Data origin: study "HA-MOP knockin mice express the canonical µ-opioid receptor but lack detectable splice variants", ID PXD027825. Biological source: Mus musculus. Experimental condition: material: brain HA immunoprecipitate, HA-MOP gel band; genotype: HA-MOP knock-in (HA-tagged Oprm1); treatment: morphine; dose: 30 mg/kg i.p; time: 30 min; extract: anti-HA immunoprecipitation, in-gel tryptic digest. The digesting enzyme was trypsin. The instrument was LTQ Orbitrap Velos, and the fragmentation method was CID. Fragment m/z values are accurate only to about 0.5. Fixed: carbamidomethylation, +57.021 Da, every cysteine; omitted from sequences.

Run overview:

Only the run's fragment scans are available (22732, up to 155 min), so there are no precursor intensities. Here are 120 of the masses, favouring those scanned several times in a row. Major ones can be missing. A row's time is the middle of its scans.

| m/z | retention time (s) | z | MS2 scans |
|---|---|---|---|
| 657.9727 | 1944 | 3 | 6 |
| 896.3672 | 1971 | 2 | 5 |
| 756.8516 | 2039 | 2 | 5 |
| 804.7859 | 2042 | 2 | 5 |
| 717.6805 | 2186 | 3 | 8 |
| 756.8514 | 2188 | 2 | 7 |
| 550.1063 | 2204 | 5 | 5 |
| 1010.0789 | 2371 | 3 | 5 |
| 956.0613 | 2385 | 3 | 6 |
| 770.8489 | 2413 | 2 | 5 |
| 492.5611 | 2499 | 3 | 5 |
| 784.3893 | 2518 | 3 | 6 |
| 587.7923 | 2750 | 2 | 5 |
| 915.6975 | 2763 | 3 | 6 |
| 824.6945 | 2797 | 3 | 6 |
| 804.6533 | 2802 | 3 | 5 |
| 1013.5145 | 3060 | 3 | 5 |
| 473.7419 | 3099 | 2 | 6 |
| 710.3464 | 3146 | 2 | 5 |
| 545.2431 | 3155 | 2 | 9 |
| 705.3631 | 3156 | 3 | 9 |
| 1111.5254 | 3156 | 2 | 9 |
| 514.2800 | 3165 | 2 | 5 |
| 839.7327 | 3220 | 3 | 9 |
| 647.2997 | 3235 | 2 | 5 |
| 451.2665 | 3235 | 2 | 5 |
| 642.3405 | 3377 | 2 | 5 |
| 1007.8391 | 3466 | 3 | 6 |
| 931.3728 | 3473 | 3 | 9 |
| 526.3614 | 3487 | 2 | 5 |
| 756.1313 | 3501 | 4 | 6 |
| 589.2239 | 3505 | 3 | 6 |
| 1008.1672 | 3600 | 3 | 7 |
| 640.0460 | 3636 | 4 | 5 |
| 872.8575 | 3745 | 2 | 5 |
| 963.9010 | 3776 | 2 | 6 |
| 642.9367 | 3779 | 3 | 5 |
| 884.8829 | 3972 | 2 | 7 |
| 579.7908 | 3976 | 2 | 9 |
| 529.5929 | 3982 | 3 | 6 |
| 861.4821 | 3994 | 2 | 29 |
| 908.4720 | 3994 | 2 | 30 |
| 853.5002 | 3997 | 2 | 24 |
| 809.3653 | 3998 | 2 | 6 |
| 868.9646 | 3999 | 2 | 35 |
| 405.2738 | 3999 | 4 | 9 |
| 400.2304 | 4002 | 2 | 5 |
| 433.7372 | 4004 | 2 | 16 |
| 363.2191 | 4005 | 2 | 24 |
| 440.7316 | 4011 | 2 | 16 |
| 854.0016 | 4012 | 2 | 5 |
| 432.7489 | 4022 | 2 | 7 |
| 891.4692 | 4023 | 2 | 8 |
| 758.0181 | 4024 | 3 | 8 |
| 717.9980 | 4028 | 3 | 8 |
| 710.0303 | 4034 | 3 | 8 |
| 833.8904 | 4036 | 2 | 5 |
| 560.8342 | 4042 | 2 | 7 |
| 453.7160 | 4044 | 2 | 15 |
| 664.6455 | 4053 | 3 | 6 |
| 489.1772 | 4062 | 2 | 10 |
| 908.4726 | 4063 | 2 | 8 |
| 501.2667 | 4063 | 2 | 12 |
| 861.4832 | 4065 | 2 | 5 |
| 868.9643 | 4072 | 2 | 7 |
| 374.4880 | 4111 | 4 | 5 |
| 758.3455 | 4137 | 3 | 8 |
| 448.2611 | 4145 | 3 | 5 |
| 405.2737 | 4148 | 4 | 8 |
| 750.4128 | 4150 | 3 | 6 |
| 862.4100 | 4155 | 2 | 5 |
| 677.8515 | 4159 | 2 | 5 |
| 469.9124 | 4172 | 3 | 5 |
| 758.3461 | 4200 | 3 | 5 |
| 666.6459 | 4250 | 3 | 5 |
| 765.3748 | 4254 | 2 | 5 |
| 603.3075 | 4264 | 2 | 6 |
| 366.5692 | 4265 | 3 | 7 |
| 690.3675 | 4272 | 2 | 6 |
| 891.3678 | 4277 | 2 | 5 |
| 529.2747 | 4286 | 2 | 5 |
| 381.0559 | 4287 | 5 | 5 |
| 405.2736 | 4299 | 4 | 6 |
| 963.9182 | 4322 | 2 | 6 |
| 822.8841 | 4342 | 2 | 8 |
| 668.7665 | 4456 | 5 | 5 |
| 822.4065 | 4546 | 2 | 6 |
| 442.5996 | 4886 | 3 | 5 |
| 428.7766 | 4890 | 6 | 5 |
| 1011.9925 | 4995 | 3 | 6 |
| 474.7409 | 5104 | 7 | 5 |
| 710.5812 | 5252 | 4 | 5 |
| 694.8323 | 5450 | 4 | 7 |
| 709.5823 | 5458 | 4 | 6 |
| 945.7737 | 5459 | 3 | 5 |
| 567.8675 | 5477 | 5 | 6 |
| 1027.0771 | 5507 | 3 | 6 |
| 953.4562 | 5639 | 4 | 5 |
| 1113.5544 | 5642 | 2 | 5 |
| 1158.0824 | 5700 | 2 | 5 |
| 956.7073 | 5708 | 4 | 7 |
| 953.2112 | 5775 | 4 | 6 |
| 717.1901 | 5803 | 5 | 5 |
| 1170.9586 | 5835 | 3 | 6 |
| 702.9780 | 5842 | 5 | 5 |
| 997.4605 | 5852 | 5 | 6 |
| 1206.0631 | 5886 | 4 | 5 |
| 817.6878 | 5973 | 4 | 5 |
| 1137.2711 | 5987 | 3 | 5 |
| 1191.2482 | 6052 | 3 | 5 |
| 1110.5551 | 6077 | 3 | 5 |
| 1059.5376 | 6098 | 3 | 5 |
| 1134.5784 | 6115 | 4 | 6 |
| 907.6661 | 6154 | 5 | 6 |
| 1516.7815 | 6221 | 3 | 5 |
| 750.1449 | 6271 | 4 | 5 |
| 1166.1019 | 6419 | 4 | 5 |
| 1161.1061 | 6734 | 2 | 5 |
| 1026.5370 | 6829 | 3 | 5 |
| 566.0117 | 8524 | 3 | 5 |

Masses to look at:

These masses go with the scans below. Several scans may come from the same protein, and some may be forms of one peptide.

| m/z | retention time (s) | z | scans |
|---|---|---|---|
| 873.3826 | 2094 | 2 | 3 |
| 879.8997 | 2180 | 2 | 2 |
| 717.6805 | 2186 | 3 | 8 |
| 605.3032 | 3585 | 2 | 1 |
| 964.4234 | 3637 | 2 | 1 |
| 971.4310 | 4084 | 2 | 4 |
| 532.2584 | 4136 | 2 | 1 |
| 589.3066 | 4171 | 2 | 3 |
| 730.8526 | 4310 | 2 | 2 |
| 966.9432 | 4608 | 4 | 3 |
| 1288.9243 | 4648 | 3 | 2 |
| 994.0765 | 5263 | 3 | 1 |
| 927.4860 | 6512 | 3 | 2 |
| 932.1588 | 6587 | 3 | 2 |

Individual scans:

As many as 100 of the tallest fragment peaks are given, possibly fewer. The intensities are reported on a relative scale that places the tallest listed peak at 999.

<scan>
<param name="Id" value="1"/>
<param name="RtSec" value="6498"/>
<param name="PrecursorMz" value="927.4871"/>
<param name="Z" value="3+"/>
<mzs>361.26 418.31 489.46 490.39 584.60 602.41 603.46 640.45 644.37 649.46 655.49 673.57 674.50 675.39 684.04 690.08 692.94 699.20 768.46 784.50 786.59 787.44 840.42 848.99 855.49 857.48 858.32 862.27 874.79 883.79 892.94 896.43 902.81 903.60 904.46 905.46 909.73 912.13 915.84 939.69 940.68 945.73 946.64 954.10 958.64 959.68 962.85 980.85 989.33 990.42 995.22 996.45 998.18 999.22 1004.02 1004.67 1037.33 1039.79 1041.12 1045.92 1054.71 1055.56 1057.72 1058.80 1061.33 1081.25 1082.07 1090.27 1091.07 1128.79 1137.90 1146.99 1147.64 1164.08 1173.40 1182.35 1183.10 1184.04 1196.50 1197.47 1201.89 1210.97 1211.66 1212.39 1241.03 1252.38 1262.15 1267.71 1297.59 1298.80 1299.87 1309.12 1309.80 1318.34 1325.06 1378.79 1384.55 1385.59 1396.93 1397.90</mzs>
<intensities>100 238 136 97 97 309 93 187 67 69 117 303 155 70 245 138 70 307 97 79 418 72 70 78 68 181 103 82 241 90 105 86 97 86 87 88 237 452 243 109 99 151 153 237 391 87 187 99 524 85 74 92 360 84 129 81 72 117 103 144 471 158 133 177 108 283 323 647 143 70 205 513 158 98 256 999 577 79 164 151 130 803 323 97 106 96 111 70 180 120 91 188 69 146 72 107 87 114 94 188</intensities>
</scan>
Proposed sequence: NDANPETHAFVTSPEIVTALAIAGTLK [0.99]
Matched peaks: 361.26 y3 | 418.31 y4 | 489.46 y5 | 602.41 y6 | 603.46 y6 13C | 649.46 b12(2+) | 655.49 y7-18 | 673.57 y7 | 674.50 y7 13C | 684.04 b13-18(2+) | 692.94 b13(2+) | 699.20 y14(2+) | 786.59 y8 | 787.44 y8 13C | 857.48 y9 | 858.32 y9 13C | 912.13 b17(2+) | 958.64 y10 | 959.68 y10 13C | 998.18 b19(2+) | 1054.71 b20(2+) | 1057.72 y11 | 1081.25 b21-18(2+) | 1090.27 b21(2+) | 1146.99 b22(2+) | 1182.35 b23(2+) | 1196.50 b11 | 1197.47 b11 13C | 1210.97 b24(2+) | 1241.03 y24(2+) | 1297.59 b12 | 1396.93 y14

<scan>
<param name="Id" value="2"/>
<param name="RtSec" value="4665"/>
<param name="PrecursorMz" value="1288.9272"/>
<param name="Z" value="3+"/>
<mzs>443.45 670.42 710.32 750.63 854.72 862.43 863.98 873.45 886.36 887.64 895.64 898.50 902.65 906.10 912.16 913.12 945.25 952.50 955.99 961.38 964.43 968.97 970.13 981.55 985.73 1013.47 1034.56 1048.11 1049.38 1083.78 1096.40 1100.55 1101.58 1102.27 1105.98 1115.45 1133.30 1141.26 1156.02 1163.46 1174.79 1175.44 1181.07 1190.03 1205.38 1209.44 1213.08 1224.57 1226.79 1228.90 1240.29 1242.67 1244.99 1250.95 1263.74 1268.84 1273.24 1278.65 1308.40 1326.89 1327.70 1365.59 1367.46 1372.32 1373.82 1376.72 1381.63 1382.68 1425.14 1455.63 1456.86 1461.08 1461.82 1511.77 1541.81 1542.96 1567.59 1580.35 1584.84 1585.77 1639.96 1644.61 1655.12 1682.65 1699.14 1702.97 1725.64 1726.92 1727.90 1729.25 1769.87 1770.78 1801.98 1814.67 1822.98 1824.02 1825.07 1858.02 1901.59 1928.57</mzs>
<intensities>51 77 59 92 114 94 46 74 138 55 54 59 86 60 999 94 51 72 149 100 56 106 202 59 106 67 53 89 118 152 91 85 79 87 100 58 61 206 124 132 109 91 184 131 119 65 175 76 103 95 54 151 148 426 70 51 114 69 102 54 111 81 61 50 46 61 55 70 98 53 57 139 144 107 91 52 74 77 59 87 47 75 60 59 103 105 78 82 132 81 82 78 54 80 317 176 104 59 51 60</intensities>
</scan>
Proposed sequence: DLDENEVERPEEENASANPPSGIEEEAAENGVAKPK with an M+1 precursor [0.65]; else DLDENEVERPEEEN[Deamidated]ASANPPSGIEEEAAENGVAKPK [0.15]
A deamidated peptide is hard to tell from a heavier isotope of the unmodified one.
Matched peaks (top candidate): 443.45 y4 | 895.64 y9-18 | 912.16 y18(2+) | 964.43 b17(2+) | 968.97 y19(2+) | 1048.11 y21(2+) | 1083.78 y22(2+) | 1100.55 b9 | 1205.38 y24(2+) | 1224.57 y12-18 | 1242.67 y12 | 1382.68 y27(2+) | 1455.63 b12 | 1461.08 y28(2+) | 1511.77 b28(2+) | 1541.81 y15 | 1542.96 y15 13C | 1584.84 b13 | 1769.87 b15 | 1770.78 b15 13C | 1801.98 b34-18(2+) | 1822.98 y18 | 1824.02 y18 13C

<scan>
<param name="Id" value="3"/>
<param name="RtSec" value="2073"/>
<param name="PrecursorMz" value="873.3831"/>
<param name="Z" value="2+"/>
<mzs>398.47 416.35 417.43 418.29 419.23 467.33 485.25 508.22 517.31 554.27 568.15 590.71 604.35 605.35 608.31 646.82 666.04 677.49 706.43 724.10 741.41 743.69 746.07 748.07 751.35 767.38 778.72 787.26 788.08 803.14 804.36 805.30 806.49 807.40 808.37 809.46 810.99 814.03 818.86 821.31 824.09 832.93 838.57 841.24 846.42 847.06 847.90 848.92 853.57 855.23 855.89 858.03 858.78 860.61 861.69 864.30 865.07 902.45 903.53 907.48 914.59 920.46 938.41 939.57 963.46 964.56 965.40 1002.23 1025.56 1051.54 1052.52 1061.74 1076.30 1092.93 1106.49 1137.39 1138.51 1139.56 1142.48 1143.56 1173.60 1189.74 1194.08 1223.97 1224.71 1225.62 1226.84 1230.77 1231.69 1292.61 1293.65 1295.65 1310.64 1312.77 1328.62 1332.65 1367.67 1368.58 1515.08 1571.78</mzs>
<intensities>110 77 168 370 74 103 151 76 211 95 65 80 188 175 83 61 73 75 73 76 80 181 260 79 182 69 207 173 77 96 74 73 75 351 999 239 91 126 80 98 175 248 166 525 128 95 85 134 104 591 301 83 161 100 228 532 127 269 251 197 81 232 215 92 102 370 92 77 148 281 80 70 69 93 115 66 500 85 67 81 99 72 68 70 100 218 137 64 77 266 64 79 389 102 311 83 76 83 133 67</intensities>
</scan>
Proposed sequence: ATSSSSSSSGVGM[Oxidation]SVGQ[Deamidated]GR [0.95]
Matched peaks: 416.35 b5-18 | 418.29 y4 | 419.23 y4 13C | 517.31 y5 | 604.35 y6 | 608.31 b7 | 751.35 y7 | 808.37 y8 | 809.46 y8 13C | 821.31 b10-18 | 864.30 prec-18(2+) | 907.48 y9 | 920.46 b11-18 | 938.41 b11 | 939.57 b11 13C | 964.56 y10 | 965.40 y10 13C | 1051.54 y11 | 1052.52 y11 13C | 1138.51 y12 | 1139.56 y12 13C | 1142.48 b13 | 1225.62 y13 | 1295.65 y14-17 | 1310.64 b15-18 | 1312.77 y14 | 1328.62 b15 | 1367.67 b16-18 | 1571.78 b18

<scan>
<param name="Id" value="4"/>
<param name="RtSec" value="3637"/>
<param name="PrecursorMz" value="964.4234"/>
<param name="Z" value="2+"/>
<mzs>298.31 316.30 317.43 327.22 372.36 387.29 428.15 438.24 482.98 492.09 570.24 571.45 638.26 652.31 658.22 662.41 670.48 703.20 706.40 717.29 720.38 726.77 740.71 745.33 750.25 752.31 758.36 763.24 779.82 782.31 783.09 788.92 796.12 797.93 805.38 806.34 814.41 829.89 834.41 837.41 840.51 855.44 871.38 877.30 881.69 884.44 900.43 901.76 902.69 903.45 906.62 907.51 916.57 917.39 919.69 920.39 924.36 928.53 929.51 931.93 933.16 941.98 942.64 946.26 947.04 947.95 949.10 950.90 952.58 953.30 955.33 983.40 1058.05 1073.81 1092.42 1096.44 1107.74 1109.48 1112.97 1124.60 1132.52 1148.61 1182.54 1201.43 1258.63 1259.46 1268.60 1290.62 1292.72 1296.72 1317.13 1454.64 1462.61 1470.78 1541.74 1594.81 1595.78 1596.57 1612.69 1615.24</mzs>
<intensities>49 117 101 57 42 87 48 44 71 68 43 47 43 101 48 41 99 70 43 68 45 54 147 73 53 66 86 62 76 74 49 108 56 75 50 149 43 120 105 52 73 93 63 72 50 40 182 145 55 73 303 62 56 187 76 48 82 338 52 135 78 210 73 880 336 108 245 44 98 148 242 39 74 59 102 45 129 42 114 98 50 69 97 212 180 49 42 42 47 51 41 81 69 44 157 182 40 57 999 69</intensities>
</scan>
Proposed sequence: EAGSEPVPEQESTEAAPAE [0.90]
Matched peaks: 316.30 y3 | 327.22 b4-18 | 387.29 y4 | 571.45 b6 | 652.31 b7-18 | 670.48 b7 | 955.33 prec-18(2+) | 1258.63 y12 | 1259.46 y12 13C | 1454.64 y14 | 1470.78 b14 | 1541.74 b15 | 1594.81 b16-18 | 1612.69 b16

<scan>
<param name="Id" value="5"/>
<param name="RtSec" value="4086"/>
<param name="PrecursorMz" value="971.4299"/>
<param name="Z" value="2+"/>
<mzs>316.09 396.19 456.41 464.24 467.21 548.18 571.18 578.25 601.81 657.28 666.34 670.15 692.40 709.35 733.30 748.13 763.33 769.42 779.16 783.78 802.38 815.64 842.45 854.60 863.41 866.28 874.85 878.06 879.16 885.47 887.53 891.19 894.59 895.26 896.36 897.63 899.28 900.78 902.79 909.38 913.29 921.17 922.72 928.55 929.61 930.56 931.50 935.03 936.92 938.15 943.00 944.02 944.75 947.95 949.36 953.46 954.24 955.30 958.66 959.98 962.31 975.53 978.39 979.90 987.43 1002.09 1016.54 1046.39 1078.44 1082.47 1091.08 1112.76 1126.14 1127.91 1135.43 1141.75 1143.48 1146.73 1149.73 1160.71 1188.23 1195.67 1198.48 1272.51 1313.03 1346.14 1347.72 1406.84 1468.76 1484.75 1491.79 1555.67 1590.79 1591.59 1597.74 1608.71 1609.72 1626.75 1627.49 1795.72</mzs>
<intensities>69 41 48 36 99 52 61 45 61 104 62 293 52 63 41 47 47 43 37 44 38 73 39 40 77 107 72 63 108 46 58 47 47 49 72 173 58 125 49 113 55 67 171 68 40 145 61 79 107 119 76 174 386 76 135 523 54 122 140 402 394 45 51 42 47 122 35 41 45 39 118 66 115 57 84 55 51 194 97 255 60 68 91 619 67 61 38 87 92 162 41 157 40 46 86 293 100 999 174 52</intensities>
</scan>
Proposed sequence: EAGSEPVPEQESTE[Methyl]AAPAE [0.25]; else EAGSEPVPEQE[Methyl]STEAAPAE [0.15]
The peaks do not settle the modification site.
Matched peaks (top candidate): 316.09 y3 | 571.18 b6 | 896.36 b9 | 962.31 prec-18(2+) | 1046.39 y10 | 1135.43 b11-18 | 1272.51 y12 | 1468.76 y14 | 1484.75 b14 | 1555.67 b15 | 1597.74 y15 | 1608.71 b16-18 | 1626.75 b16 | 1795.72 y18-17

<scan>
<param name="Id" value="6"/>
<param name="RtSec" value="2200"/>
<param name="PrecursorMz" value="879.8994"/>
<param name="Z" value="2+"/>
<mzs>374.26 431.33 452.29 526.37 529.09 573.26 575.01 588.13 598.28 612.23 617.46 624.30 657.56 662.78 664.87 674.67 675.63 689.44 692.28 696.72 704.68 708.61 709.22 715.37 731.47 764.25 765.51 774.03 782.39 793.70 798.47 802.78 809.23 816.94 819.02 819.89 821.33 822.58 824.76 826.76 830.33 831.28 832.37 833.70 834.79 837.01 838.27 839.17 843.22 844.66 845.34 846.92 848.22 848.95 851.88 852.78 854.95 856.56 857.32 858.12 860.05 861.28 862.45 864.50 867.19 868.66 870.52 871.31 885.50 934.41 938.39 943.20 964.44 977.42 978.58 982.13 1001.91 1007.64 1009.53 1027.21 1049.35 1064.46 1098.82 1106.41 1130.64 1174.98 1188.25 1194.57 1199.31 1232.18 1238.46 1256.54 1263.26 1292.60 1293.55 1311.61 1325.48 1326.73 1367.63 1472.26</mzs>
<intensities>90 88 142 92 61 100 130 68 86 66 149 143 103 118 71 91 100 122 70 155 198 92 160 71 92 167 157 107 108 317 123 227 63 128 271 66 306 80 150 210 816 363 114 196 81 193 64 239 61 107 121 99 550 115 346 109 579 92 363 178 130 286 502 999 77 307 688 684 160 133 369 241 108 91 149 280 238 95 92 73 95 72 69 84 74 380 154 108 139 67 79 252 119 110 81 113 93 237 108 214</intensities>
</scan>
Against scan 3, the neutral mass is about 13.03 Da heavier. Shared peaks include scan 3's b11. Moved by the same mass: scan 3's y4 to 431.33, y6 to 617.46, y8 to 821.33, y11 to 1064.46, y13 to 1238.46.
Proposed sequence: ATSSSSSSSGVGM[Oxidation]SVGQGR[Methyl] [0.85]
Matched peaks: 374.26 y3 | 431.33 y4 | 617.46 y6 | 764.25 y7 or b9-18 | 782.39 b9 | 793.70 y17(2+) | 821.33 y8 | 839.17 b10 | 870.52 prec-18(2+) | 938.39 b11 | 977.42 y10 or b12-18 | 1064.46 y11 | 1238.46 y13 | 1325.48 y14

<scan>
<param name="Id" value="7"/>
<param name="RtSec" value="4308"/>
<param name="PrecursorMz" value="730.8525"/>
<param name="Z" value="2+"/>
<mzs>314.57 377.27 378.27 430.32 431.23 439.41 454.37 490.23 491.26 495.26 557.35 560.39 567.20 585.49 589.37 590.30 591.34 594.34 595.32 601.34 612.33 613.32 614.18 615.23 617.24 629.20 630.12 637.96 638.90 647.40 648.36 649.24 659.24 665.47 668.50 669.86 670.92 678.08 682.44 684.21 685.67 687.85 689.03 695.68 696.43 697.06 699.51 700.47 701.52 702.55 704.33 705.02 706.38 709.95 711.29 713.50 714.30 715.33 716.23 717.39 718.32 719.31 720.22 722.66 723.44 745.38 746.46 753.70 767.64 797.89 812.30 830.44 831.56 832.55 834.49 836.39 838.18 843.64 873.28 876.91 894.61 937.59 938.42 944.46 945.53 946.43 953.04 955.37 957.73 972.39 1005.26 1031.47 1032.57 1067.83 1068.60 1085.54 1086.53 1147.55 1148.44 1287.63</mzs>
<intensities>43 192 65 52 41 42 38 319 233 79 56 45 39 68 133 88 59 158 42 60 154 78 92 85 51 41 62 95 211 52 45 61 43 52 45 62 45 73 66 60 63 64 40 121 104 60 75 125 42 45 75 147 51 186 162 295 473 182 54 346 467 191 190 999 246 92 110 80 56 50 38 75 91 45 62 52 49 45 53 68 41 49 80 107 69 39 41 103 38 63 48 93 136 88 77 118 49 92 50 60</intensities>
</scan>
Proposed sequence: AN[Deamidated]ENSNIQVLSDR [0.45]; else ANEN[Deamidated]SNIQVLSDR [0.25]; else ANENSNIQ[Deamidated]VLSDR [0.15]; else ANENSN[Deamidated]IQVLSDR [0.15]
The peaks do not settle the modification site.
Matched peaks (top candidate): 377.27 y3 | 378.27 y3 13C | 490.23 y4 | 589.37 y5 | 614.18 b6-17 | 637.96 y11(2+) | 717.39 y6 | 722.66 prec-17(2+) | 830.44 y7 | 944.46 y8 | 945.53 y8 13C | 1031.47 y9

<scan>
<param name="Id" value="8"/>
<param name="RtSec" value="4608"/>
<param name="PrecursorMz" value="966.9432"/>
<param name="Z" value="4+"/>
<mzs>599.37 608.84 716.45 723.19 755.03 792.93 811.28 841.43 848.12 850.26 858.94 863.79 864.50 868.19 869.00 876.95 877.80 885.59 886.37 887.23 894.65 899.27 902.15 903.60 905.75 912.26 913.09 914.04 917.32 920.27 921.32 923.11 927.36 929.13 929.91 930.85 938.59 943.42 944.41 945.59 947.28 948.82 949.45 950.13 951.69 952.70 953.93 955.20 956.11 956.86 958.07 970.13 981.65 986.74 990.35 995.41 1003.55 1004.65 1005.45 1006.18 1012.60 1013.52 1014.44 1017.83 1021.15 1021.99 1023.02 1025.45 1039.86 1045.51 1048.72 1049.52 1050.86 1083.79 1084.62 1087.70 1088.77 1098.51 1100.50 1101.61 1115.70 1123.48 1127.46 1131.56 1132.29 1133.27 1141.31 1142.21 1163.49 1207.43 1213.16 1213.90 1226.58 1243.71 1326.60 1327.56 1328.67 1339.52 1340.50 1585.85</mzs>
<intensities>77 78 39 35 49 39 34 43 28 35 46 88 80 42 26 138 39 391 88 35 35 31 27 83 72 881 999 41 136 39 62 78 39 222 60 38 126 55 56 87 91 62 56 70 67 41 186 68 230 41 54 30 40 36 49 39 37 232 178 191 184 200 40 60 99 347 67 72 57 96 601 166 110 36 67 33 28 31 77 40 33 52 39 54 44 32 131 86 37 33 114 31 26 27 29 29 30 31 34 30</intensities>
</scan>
Proposed sequence: DLDENEVERPEEENASANPPSGIEEEAAEN[Deamidated]GVAKPK [0.80]
Matched peaks: 863.79 y17(2+) | 885.59 b15(2+) | 903.60 y18-18(2+) | 912.26 y18(2+) | 929.13 b16(2+) | 944.41 b8 | 1012.60 b18-18(2+) | 1048.72 y21(2+) | 1050.86 y30(3+) | 1100.50 b9 | 1101.61 b9 13C | 1141.31 y23(2+) | 1213.16 y34(3+) | 1243.71 y12 | 1326.60 b11 | 1327.56 b11 13C

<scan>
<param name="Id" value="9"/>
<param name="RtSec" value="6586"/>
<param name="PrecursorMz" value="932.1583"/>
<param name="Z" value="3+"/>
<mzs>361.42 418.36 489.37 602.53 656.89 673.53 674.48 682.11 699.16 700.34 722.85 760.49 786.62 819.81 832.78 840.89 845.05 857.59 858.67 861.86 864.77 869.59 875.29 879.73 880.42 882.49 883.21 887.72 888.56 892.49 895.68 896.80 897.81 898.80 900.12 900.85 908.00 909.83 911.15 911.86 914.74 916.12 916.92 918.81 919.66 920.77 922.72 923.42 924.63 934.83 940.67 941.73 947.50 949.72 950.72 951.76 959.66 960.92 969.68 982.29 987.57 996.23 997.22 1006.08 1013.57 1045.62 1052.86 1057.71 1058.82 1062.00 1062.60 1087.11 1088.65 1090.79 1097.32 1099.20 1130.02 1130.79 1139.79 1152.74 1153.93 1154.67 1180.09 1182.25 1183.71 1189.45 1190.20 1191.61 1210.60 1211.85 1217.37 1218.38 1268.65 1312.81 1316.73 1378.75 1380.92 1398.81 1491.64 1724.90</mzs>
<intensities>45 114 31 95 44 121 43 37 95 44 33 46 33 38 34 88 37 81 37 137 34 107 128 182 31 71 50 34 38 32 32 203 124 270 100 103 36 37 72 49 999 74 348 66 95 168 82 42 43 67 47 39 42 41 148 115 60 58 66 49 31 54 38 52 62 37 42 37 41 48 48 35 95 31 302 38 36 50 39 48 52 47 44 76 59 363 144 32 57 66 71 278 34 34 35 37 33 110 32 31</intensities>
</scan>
Proposed sequence: no peptide assigned

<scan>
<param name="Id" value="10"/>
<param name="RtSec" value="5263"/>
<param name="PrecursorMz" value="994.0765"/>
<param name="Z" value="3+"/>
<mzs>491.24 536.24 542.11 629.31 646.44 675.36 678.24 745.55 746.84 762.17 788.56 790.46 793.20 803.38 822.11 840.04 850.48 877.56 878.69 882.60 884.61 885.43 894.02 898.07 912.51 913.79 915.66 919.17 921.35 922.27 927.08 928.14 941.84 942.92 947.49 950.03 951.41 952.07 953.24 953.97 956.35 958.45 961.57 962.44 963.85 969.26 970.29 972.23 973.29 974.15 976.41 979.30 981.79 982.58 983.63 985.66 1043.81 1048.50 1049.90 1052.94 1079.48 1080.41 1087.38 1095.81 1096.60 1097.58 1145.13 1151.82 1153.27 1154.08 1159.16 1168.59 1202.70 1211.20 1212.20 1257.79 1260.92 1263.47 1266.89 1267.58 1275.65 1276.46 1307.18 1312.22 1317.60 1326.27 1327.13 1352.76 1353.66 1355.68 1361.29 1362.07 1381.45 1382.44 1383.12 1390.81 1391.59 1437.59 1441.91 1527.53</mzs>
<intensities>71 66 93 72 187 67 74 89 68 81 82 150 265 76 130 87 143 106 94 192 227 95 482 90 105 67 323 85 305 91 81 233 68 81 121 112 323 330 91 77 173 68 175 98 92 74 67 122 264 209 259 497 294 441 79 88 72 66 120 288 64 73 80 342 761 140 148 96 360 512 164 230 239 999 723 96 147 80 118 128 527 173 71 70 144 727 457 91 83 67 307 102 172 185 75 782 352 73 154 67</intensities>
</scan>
Proposed sequence: VTETEDDSDSDSDDDE[Methyl]DDVHVTIGDIK [0.30]; else VTETEDDSDSDSDDDED[Methyl]DVHVTIGDIK [0.30]; else VTETEDDSDSDSDD[Methyl]DEDDVHVTIGDIK [0.10]; else VTETEDDSDSDSDDD[Methyl]EDDVHVTIGDIK [0.10]
The peaks do not settle the modification site.
Matched peaks (top candidate): 491.24 y9(2+) | 629.31 y6-17 | 646.44 y6 | 675.36 b6 | 745.55 y7 | 790.46 b7 | 793.20 y14(2+) | 850.48 y15(2+) | 882.60 y8 | 894.02 y16(2+) | 951.41 y17(2+) | 1049.90 b19(2+) | 1052.94 y19(2+) | 1079.48 b10 | 1095.81 y20(2+) | 1096.60 y10 | 1097.58 y10 13C | 1153.27 y21(2+) | 1159.16 b21-18(2+) | 1211.20 y22(2+) | 1263.47 b12-18 | 1275.65 y23(2+) | 1326.27 y24(2+) | 1361.29 b25(2+) | 1390.81 y25(2+)

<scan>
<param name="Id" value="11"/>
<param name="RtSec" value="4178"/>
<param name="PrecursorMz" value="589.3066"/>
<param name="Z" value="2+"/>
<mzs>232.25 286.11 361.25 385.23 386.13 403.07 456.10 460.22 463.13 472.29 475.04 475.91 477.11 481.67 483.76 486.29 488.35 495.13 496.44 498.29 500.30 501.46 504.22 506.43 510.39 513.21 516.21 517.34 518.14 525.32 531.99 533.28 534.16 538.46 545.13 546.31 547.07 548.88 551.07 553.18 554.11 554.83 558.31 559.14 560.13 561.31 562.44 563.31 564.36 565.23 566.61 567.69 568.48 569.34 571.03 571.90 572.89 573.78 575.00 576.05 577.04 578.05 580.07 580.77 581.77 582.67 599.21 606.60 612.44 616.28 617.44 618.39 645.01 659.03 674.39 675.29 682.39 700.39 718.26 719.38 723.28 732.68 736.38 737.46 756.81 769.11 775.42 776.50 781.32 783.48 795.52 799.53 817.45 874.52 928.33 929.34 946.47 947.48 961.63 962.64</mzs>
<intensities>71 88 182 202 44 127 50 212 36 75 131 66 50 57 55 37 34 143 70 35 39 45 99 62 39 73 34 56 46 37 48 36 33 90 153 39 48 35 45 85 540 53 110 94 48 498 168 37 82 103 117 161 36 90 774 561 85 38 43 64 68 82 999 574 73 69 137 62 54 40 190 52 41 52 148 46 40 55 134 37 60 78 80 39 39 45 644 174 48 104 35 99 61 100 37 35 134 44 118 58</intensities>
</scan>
Proposed sequence: DTSVTLTVEGR [0.99]
Matched peaks: 232.25 y2 | 286.11 b3-18 | 361.25 y3 | 385.23 b4-18 | 386.13 b4-18 13C | 403.07 b4 | 460.22 y4 | 486.29 b5-18 | 504.22 b5 | 561.31 y5 | 562.44 y5 13C | 580.07 prec-18(2+) | 617.44 b6 | 618.39 b6 13C | 674.39 y6 | 675.29 y6 13C | 700.39 b7-18 | 718.26 b7 | 719.38 b7 13C | 775.42 y7 | 776.50 y7 13C | 817.45 b8 | 874.52 y8 | 946.47 b9 | 947.48 b9 13C | 961.63 y9 | 962.64 y9 13C

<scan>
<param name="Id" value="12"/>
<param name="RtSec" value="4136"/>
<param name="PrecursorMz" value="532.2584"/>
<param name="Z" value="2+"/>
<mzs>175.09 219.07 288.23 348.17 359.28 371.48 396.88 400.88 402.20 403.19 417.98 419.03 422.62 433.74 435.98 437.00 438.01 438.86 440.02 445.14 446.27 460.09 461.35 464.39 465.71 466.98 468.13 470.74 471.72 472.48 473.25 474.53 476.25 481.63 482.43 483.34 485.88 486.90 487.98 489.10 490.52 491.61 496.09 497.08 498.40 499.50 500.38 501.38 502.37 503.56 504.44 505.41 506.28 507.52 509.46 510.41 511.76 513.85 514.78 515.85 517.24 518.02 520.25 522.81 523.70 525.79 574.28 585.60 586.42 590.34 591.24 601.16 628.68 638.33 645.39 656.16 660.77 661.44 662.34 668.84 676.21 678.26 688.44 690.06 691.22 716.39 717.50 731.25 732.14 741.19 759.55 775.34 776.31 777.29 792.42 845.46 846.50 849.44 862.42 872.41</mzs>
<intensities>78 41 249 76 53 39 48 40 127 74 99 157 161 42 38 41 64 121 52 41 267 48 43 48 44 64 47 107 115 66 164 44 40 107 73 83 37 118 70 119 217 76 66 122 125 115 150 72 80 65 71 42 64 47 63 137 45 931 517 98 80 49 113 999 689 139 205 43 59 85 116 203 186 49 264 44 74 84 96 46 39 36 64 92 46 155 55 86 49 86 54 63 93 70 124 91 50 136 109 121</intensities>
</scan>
Proposed sequence: M[Oxidation]AQ[Deamidated]ALEDLR [0.95]
Matched peaks: 175.09 y1 | 219.07 b2 | 288.23 y2 | 348.17 b3 | 402.20 b4-17 | 419.03 b4 | 522.81 prec-18(2+) | 645.39 y5 | 661.44 b6 | 716.39 y6 | 717.50 y6 13C | 776.31 b7 | 845.46 y7 | 846.50 y7 13C | 872.41 b8-17

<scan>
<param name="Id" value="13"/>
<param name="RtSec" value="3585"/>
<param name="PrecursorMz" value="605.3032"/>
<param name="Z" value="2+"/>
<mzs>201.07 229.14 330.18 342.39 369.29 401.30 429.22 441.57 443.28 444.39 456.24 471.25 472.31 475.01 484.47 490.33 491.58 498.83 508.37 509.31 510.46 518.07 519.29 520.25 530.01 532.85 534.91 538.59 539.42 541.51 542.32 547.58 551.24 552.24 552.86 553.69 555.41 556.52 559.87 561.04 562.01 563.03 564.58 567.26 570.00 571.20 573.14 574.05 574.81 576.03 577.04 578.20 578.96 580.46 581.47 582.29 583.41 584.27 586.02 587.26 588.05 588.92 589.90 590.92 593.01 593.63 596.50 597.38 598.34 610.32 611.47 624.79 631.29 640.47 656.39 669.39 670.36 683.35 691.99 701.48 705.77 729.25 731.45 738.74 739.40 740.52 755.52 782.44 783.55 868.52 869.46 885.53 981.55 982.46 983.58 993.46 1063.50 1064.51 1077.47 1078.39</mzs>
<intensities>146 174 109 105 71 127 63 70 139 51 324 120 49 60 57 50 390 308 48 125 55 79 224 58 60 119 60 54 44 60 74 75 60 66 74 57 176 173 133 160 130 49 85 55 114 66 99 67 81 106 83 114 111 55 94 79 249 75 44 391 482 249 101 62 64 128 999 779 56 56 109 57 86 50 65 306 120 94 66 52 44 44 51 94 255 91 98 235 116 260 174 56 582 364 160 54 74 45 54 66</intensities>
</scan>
Proposed sequence: VELEQ[Deamidated]TYQAK [0.95]
Matched peaks: 201.07 a2 or y2-17 | 229.14 b2 | 342.39 b3 | 443.28 a4 | 471.25 b4 | 472.31 b4 13C | 491.58 y8(2+) | 509.31 y4 | 510.46 y4 13C | 596.50 prec-18(2+) | 610.32 y5 | 683.35 b6-18 | 701.48 b6 | 739.40 y6 | 740.52 y6 13C | 868.52 y7 | 869.46 y7 13C | 981.55 y8 | 982.46 y8 13C | 1063.50 b9 | 1064.51 b9 13C

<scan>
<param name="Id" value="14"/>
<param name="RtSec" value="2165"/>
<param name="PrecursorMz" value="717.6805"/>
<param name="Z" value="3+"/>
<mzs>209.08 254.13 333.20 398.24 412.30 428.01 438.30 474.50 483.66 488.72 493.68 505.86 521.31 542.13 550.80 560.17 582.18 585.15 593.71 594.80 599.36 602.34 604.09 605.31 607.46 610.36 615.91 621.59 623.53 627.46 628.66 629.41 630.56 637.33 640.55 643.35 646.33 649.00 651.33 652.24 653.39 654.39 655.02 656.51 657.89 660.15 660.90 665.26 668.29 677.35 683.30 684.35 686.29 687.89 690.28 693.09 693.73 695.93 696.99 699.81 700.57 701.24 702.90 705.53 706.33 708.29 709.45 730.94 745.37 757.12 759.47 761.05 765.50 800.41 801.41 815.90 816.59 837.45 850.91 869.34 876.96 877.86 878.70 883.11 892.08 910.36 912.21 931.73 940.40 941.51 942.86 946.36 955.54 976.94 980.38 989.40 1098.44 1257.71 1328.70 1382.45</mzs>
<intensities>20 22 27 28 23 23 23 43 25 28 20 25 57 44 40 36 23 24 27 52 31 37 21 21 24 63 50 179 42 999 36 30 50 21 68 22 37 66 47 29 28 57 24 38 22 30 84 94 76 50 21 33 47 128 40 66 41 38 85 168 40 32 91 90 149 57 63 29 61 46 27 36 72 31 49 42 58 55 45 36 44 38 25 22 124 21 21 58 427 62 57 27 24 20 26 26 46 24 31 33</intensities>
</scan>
Proposed sequence: TGLPPSRNSTSSQ[Deamidated]SQTSTASR [0.90]
Matched peaks: 333.20 y3 | 521.31 y5 | 621.59 y12(2+) or y18-18(3+) | 627.46 y18(3+) | 665.26 y19(3+) or y13(2+) | 709.45 b7 | 837.45 y8 | 892.08 y17(2+) | 940.40 y18(2+) | 1098.44 b11 | 1328.70 y13

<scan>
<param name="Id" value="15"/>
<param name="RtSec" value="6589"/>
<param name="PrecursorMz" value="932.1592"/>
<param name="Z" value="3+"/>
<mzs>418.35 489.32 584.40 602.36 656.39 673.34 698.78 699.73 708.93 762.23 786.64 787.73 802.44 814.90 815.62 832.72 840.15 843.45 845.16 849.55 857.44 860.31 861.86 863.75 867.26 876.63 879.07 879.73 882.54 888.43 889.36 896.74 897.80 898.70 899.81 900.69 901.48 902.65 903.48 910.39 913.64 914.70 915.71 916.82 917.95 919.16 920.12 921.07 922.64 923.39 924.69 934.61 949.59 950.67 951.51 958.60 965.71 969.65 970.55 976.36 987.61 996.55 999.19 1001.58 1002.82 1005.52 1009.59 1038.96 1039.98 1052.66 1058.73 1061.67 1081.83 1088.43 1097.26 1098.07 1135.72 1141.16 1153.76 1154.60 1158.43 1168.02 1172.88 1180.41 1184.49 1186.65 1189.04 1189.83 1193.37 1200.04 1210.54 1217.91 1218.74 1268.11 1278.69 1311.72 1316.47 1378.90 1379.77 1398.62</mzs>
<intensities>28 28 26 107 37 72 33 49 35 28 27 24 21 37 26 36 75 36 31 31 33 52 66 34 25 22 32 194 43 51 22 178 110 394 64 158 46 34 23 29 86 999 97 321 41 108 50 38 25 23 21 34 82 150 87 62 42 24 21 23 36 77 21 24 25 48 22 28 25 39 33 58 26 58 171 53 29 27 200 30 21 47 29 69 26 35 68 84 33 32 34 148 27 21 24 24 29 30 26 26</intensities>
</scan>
Proposed sequence: unknown

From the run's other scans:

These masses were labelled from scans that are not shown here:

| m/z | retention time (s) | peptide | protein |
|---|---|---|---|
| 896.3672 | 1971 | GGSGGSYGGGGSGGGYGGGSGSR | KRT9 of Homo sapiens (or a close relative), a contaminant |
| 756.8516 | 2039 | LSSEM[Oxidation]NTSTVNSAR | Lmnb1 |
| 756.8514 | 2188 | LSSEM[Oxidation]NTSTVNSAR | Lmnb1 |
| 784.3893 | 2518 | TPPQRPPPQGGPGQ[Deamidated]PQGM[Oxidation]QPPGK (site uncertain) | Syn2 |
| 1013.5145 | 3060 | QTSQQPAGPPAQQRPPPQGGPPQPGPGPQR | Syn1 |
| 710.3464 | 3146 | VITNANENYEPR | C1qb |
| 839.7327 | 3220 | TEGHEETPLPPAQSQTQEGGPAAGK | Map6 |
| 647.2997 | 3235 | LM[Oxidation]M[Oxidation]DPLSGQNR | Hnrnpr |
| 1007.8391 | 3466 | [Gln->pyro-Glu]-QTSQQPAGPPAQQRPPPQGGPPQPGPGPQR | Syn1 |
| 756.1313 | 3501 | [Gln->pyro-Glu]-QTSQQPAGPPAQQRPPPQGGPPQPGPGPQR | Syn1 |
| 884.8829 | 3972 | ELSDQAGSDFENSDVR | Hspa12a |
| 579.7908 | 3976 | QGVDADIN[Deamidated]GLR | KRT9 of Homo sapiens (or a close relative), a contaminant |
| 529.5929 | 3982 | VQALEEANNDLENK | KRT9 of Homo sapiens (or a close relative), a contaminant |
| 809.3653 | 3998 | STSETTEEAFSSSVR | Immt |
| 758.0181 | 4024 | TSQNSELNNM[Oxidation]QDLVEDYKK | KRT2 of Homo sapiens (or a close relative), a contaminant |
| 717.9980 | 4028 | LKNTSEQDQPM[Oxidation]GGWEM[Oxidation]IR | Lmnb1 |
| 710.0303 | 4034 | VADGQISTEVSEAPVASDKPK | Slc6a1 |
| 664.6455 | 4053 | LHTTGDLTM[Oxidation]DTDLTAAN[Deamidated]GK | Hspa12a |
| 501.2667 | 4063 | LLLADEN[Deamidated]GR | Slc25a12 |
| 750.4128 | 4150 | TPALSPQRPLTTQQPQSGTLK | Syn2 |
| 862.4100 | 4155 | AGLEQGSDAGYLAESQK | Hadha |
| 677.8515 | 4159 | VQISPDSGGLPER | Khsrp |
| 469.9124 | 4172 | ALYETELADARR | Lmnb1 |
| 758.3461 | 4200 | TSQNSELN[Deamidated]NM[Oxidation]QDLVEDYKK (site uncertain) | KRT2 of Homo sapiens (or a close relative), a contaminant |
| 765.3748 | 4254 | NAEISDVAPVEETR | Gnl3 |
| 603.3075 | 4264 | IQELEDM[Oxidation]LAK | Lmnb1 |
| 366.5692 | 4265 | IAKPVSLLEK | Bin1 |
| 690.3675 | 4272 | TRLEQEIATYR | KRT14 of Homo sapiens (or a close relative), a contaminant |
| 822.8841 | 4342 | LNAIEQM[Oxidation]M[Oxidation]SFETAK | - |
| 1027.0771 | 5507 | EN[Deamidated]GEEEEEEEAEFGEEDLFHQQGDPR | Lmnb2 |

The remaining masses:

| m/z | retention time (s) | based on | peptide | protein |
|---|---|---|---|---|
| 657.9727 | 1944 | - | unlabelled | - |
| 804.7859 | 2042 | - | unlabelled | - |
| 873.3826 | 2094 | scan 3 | ATSSSSSSSGVGM[Oxidation]SVGQ[Deamidated]GR | Lmnb2 |
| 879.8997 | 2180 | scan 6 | ATSSSSSSSGVGM[Oxidation]SVGQGR[Methyl] | Lmnb2 |
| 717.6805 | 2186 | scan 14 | TGLPPSRNSTSSQ[Deamidated]SQTSTASR | Fip1l1 |
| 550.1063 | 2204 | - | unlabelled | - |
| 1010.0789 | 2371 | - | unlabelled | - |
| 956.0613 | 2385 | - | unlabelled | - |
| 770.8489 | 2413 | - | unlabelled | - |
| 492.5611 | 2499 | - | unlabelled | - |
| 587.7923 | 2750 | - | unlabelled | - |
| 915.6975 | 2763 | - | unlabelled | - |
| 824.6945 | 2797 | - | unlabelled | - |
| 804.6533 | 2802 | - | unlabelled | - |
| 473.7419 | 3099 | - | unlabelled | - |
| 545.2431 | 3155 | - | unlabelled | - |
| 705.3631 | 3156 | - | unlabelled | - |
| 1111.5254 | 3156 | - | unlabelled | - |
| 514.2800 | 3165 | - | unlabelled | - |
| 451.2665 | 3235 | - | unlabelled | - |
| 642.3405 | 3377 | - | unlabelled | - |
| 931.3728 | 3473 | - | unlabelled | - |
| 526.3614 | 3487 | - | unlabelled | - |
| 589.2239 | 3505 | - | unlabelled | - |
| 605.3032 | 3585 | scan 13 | VELEQ[Deamidated]TYQAK | Lmnb2 |
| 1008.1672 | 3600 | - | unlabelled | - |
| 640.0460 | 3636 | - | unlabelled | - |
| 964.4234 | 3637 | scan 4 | EAGSEPVPEQESTEAAPAE | Fip1l1 |
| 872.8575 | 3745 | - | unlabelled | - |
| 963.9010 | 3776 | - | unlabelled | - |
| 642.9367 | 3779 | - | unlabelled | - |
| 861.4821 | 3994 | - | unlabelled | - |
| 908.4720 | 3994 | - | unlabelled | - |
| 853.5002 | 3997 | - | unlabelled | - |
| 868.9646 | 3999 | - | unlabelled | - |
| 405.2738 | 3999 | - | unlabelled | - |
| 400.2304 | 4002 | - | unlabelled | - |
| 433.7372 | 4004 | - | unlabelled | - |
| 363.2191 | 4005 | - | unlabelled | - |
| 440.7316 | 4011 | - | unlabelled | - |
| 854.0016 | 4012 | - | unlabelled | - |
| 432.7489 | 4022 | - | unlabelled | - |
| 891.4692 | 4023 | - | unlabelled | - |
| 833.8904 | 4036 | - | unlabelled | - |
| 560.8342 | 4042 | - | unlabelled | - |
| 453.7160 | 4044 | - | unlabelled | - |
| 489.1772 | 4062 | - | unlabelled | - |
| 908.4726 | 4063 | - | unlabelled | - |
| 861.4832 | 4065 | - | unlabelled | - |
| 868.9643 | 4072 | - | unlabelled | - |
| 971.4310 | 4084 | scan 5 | EAGSEPVPEQESTE[Methyl]AAPAE (only a guess) | Fip1l1, if the peptide is right |
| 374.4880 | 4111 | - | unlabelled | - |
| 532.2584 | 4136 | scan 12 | M[Oxidation]AQ[Deamidated]ALEDLR | Lmnb2 |
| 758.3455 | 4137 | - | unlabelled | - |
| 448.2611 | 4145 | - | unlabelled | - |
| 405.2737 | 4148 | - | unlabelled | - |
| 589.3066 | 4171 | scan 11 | DTSVTLTVEGR | Dhx35 |
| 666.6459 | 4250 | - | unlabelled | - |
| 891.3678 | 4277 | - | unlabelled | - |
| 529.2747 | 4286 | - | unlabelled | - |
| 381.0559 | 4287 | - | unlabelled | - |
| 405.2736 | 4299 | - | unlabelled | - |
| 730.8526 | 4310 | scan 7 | AN[Deamidated]ENSNIQVLSDR (site uncertain) | Fip1l1 |
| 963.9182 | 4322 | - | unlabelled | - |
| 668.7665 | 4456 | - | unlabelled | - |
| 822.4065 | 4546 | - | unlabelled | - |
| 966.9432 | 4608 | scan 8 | DLDENEVERPEEENASANPPSGIEEEAAEN[Deamidated]GVAKPK (uncertain) | Fip1l1, if the peptide is right |
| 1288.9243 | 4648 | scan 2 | DLDENEVERPEEENASANPPSGIEEEAAENGVAKPK with an M+1 precursor (uncertain) | Fip1l1, if the peptide is right |
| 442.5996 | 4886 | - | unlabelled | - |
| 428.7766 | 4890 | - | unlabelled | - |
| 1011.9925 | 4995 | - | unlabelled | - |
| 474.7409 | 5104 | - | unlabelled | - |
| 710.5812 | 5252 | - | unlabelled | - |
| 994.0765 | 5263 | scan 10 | VTETEDDSDSDSDDDE[Methyl]DDVHVTIGDIK (only a guess) | Fip1l1, if the peptide is right |
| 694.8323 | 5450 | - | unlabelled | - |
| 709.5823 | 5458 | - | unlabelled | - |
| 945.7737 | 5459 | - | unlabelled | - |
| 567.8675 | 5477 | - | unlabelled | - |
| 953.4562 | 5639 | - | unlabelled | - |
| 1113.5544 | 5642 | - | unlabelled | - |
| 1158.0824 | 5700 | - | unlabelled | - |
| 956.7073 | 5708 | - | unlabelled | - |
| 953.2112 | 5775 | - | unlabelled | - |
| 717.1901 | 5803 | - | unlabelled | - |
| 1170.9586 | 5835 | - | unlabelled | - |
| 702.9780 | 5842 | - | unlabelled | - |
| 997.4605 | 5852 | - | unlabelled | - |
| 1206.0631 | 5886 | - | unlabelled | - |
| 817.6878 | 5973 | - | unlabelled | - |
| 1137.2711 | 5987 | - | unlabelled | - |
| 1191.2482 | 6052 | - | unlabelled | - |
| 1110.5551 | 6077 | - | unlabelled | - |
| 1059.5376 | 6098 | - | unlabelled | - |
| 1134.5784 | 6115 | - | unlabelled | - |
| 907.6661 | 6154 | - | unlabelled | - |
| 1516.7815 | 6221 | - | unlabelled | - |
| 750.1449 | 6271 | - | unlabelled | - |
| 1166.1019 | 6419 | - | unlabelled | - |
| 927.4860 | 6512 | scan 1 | NDANPETHAFVTSPEIVTALAIAGTLK | Aco2 |
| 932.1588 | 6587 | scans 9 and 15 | unlabelled | - |
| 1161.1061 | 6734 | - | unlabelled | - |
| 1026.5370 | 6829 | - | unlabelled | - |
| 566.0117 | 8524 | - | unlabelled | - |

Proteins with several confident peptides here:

- Scans 3, 6, 12 and 13: 3 peptides of Lamin-B2 (Lmnb2, P21619). These scans cover residues 234-242, 254-263 and 395-413 of its 596 residues.
- Scans 4, 7 and 14: 3 peptides of Pre-mRNA 3'-end-processing factor FIP1 (Fip1l1, Q9D824). These scans cover residues 242-262, 308-320 and 563-581 of its 581 residues. Scans 2, 5, 8 and 10 may belong here too.